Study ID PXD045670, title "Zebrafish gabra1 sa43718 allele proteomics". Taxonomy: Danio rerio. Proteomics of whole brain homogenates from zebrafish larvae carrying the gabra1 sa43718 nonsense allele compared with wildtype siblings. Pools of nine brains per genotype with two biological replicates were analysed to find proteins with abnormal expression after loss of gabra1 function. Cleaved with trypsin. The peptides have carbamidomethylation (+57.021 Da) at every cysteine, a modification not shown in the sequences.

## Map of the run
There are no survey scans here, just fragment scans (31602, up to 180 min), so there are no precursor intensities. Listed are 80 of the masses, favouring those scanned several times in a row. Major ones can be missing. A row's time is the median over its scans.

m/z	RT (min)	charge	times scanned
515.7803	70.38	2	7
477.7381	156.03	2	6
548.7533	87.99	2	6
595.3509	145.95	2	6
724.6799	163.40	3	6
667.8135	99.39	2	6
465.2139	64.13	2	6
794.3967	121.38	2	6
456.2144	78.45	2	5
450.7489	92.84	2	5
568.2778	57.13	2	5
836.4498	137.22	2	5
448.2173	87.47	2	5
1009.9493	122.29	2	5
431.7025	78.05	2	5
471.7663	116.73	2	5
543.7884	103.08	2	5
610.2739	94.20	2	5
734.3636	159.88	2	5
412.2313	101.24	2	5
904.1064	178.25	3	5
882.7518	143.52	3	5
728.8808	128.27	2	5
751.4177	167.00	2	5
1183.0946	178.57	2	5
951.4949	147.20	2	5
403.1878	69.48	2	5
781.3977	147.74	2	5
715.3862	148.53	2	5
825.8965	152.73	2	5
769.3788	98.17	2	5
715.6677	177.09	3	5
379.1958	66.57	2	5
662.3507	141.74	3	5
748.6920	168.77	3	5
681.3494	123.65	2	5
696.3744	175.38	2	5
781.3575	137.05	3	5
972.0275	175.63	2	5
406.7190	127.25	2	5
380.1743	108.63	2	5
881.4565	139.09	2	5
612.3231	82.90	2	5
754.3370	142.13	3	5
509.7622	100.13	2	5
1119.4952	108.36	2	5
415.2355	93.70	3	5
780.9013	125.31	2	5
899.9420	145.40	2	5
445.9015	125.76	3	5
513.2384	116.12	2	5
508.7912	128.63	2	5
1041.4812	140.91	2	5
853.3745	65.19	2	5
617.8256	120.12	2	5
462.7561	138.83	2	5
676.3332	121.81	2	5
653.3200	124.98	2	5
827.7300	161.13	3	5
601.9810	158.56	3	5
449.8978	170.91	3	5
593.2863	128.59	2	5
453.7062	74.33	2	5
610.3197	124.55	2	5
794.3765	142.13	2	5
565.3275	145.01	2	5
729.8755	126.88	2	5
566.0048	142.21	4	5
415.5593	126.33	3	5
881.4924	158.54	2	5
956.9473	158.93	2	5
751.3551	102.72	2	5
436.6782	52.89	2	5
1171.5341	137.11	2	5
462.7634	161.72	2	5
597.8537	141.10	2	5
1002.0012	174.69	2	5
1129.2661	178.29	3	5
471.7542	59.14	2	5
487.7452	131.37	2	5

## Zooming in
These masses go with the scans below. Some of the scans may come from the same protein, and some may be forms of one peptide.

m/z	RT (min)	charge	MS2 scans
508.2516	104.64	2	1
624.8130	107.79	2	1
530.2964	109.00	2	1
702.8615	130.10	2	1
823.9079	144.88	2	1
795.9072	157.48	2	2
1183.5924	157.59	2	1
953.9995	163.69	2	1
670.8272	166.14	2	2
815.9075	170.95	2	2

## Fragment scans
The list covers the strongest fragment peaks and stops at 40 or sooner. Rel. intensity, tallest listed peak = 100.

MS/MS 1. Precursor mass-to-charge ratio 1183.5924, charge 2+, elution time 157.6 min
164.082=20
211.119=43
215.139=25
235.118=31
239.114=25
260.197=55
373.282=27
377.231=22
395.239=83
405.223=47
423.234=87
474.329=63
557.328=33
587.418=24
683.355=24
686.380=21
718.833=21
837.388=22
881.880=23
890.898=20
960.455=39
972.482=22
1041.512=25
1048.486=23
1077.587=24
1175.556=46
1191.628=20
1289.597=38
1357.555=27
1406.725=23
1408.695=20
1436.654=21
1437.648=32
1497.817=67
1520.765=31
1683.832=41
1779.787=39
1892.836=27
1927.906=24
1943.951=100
Peak labels: [(1943.951, "y16"), (423.234, "b4"), (395.239, "a4"), (474.329, "y4"), (260.197, "y2"), (405.223, "b4-H2O"), (1175.556, "b10"), (211.119, "internal-TH-CO"), (1683.832, "y14"), (960.455, "b8"), (1779.787, "b15"), (1289.597, "b11"), (1437.648, "b12 iso1"), (1520.765, "y13"), (235.118, "internal-HP"), (373.282, "y3"), (1892.836, "b16"), (215.139, "internal-IT"), (239.114, "internal-TH"), (587.418, "y5"), (1077.587, "y9"), (683.355, "b6"), (1406.725, "y12"), (881.880, "b15-NH3(2+)"), (972.482, "y16(2+)"), (1436.654, "b12"), (718.833, "b12(2+)"), (1191.628, "y10")]
Candidates:
1. AITHPYYNSQNFNNDITLLK (prob. 99%)
Source protein: chymotrypsin (ctrl, Q66HW9)

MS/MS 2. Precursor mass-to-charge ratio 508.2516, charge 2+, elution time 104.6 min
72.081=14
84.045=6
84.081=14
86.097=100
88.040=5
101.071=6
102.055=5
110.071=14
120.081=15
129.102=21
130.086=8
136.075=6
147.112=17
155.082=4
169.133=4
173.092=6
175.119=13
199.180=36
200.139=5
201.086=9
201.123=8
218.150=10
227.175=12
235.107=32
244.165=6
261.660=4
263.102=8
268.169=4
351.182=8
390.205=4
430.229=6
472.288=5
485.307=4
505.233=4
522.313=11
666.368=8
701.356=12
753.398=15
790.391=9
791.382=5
Peak labels: [(86.097, "imm(L/I)"), (235.107, "a2"), (753.398, "y7"), (120.081, "imm(F)"), (110.071, "imm(H)"), (175.119, "y1"), (522.313, "y4"), (666.368, "y6"), (263.102, "b2"), (88.040, "a1"), (261.660, "y4(2+)")]
Candidates:
1. DFSGSPLHR (prob. 99%)
Source protein: Polypyrimidine tract-binding protein 1 (ptbp3, E7FB37)

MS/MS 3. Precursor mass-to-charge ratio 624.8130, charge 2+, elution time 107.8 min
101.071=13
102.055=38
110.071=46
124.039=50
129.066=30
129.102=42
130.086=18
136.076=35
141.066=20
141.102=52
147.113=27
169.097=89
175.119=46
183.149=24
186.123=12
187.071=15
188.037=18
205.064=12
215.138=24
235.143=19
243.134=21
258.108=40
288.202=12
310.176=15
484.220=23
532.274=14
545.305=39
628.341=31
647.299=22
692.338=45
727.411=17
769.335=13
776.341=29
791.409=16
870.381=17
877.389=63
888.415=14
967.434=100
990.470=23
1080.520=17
Peak labels: [(967.434, "y8"), (169.097, "b2"), (141.102, "a2"), (129.102, "y1-H2O"), (102.055, "imm(E)"), (136.076, "imm(Y)"), (147.113, "y1"), (484.220, "y8(2+)"), (130.086, "y1-NH3"), (870.381, "y7"), (1080.520, "y9"), (310.176, "y2"), (769.335, "y6")]
Candidates:
1. APLPTNESEYK (prob. 90%)
Source protein: RNA-binding protein 15 (rbm15, F1RCY7)

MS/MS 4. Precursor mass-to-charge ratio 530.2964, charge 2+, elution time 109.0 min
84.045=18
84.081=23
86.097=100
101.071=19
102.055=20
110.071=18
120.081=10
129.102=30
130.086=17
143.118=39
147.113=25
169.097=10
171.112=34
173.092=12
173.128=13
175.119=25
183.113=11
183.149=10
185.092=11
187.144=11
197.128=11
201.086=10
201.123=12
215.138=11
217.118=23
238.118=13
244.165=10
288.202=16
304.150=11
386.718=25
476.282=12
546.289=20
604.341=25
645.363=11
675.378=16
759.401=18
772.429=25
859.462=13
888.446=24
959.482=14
Peak labels: [(86.097, "imm(L/I)"), (772.429, "y7"), (175.119, "y1"), (386.718, "y7(2+)"), (604.341, "y5"), (101.071, "imm(Q)"), (84.045, "imm(Q-NH3)"), (675.378, "y6"), (173.128, "a2"), (859.462, "y8"), (476.282, "y4"), (201.123, "b2"), (183.113, "b2-H2O")]
Candidates:
1. LSSPAQLTSR (prob. 90%)
Source protein: chymotrypsin (ctrl, Q66HW9)

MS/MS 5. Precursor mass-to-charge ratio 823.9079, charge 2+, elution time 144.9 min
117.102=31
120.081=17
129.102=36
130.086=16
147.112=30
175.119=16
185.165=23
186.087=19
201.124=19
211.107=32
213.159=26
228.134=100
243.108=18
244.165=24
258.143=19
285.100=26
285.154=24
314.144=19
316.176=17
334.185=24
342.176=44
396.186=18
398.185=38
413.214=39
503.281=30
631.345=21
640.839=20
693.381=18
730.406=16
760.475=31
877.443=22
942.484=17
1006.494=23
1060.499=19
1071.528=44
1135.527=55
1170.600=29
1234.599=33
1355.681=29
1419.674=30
Peak labels: [(228.134, "b2"), (1135.527, "y9"), (1071.528, "y9-CH4SO"), (342.176, "b3"), (413.214, "b4"), (129.102, "y1-H2O"), (1234.599, "y10"), (211.107, "b2-NH3"), (147.112, "y1"), (503.281, "y4"), (1419.674, "y12"), (1170.600, "y10-CH4SO"), (1355.681, "y12-CH4SO"), (285.154, "internal-NAV"), (1006.494, "y8"), (877.443, "y7"), (631.345, "y5"), (314.144, "internal-QNA"), (186.087, "internal-NA"), (258.143, "y2-H2O"), (243.108, "internal-QN"), (396.186, "b4-NH3"), (942.484, "y8-CH4SO"), (730.406, "y6"), (130.086, "y1-NH3")]
Candidates:
1. VQNAVEEM(+15.99)VQNLEK (prob. 99%)
Source protein: Protein FAM136A (fam136a, Q6PBU0)

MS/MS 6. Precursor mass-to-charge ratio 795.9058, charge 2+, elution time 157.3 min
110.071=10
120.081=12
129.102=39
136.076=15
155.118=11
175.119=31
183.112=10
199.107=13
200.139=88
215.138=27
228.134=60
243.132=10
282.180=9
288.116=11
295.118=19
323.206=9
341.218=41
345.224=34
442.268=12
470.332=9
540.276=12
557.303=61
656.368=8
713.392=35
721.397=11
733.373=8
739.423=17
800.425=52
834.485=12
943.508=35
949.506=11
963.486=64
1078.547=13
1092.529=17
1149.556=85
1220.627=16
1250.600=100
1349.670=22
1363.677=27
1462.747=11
Peak labels: [(1250.600, "y12"), (200.139, "a2"), (1149.556, "y11"), (963.486, "y9"), (557.303, "y5"), (228.134, "b2"), (800.425, "y8"), (341.218, "b3"), (713.392, "y7"), (345.224, "y3"), (175.119, "y1"), (215.138, "internal-LT"), (1363.677, "y13"), (1092.529, "y10"), (136.076, "imm(Y)"), (540.276, "y5-NH3"), (442.268, "b4"), (288.116, "internal-TGE"), (323.206, "b3-H2O"), (656.368, "y6")]
Candidates:
1. NLLTGEYSGVPDVAR (prob. 90%)
Source protein: Aconitate hydratase, mitochondrial (aco2, Q6PEI6)
Probably co-isolated: KLEAAEDIAFQLSR/2 at m/z 795.93, with y6 721.397, y7 834.485, y8 949.506, y9 1078.547, y11 1220.627, y12 1349.670, y13 1462.747

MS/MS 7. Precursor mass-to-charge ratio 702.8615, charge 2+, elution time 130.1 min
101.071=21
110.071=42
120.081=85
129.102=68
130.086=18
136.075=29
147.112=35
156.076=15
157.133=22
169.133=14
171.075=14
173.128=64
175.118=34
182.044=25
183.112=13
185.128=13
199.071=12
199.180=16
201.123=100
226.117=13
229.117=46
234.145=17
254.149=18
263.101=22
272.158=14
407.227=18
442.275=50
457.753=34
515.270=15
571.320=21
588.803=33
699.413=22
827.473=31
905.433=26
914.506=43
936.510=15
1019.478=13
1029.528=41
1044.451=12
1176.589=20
Peak labels: [(201.123, "a2"), (120.081, "imm(F)"), (442.275, "y4"), (229.117, "b2"), (914.506, "y9"), (1029.528, "y10"), (175.118, "y1"), (457.753, "y9(2+)"), (588.803, "y11(2+)"), (827.473, "y8"), (263.101, "internal-FD"), (699.413, "y6"), (571.320, "y5"), (1176.589, "y11"), (515.270, "y10(2+)")]
Candidates:
1. DLFDSGAKEPAVR (prob. 99%)
Source protein: Protein FAM136A (fam136a, Q6PBU0)
Probably co-isolated: AISINPDSAQPYK/2 at m/z 702.36, with y1 147.112, b2 185.128, b3 272.158, y3 407.227, y8 905.433, y9 1019.478

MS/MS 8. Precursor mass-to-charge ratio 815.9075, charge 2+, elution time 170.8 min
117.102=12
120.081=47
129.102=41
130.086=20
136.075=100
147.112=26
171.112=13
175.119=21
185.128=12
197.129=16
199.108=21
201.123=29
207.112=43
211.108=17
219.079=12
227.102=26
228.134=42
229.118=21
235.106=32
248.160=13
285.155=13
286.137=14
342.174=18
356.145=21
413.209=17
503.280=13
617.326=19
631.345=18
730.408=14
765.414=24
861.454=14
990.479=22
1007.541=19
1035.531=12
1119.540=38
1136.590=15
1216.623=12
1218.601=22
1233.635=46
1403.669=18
Relative to scan 5, this peptide measures about 16.00 Da lighter. Recurring here: scan 5's b2, b3, b4, y1, y4, y5 and y6. Moved by the same mass: scan 5's y7 to 861.454, y8 to 990.479, y9 to 1119.540, y10 to 1218.601, y12 to 1403.669.
Peak labels: [(228.134, "b2"), (129.102, "y1-H2O"), (1119.540, "y9"), (147.112, "y1"), (990.479, "y8"), (1218.601, "y10"), (130.086, "y1-NH3"), (631.345, "y5"), (1403.669, "y12"), (342.174, "b3"), (211.108, "b2-NH3"), (413.209, "b4"), (730.408, "y6"), (861.454, "y7"), (503.280, "y4"), (285.155, "internal-NAV")]
Candidates:
1. VQNAVEEMVQNLEK (prob. 99%)
Source protein: Protein FAM136A (fam136a, Q6PBU0)
Probably co-isolated: SFYPEEISSMVLTK/2 at m/z 815.91, with b2 235.106, y2 248.160, y7 765.414, y9 1007.541, y10 1136.590, y11 1233.635

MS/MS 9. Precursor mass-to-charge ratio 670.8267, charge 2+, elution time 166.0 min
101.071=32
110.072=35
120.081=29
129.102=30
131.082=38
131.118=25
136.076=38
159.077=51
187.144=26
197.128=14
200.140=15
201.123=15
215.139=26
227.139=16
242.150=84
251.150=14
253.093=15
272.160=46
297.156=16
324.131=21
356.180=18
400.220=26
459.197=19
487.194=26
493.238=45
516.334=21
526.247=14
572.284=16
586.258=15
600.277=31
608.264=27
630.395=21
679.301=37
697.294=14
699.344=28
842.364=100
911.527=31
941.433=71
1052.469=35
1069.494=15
Peak labels: [(941.433, "y7"), (272.160, "b3"), (136.076, "imm(Y)"), (1052.469, "y8-NH3"), (101.071, "imm(Q)"), (215.139, "b2"), (187.144, "a2"), (400.220, "b4"), (1069.494, "y8"), (526.247, "y8-H2O(2+)"), (197.128, "b2-H2O")]
Candidates:
1. TLGQEDVLM(+15.99)YR (prob. 90%)
Source protein: Polyphosphoinositide phosphatase isoform X1 (fig4a, A0AC58I6M5)

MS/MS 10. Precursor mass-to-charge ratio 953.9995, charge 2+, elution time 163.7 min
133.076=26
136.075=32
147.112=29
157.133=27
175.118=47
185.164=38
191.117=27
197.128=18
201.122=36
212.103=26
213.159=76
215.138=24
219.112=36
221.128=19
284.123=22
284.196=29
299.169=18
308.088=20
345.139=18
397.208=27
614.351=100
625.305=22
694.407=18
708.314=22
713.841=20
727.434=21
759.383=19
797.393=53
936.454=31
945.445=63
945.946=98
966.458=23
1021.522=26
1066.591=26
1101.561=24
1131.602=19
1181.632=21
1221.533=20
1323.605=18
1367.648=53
Peak labels: [(1367.648, "y12"), (136.075, "imm(Y)"), (147.112, "y1"), (708.314, "y6")]
Candidates:
1. KQGLLPLTFSNPADYDK (prob. 60%)
2. anything else (prob. 40%)
Source protein: Aconitate hydratase, mitochondrial (aco2, Q6PEI6), if the peptide is right

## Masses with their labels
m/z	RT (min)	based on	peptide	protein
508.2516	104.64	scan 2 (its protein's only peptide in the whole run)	DFSGSPLHR	ptbp3 (rests on one peptide)
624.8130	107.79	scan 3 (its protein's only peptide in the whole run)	APLPTNESEYK	rbm15 (rests on one peptide)
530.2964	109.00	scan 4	LSSPAQLTSR	ctrl
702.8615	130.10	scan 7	DLFDSGAKEPAVR	fam136a
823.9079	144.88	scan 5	VQNAVEEM(+15.99)VQNLEK	fam136a
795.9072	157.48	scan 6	NLLTGEYSGVPDVAR	aco2
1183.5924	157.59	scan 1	AITHPYYNSQNFNNDITLLK	ctrl
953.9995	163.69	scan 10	KQGLLPLTFSNPADYDK (uncertain)	aco2, if the peptide is right
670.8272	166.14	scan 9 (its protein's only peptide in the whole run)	TLGQEDVLM(+15.99)YR	fig4a (rests on one peptide)
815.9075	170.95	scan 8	VQNAVEEMVQNLEK	fam136a

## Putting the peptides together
- Scans 1 and 4: 2 peptides of chymotrypsin (ctrl, Q66HW9). These scans cover residues 105-134 of its 261 residues.
- Scans 5, 7 and 8: 2 peptides of Protein FAM136A (fam136a, Q6PBU0). These scans cover residues 9-22 and 92-104 of its 138 residues.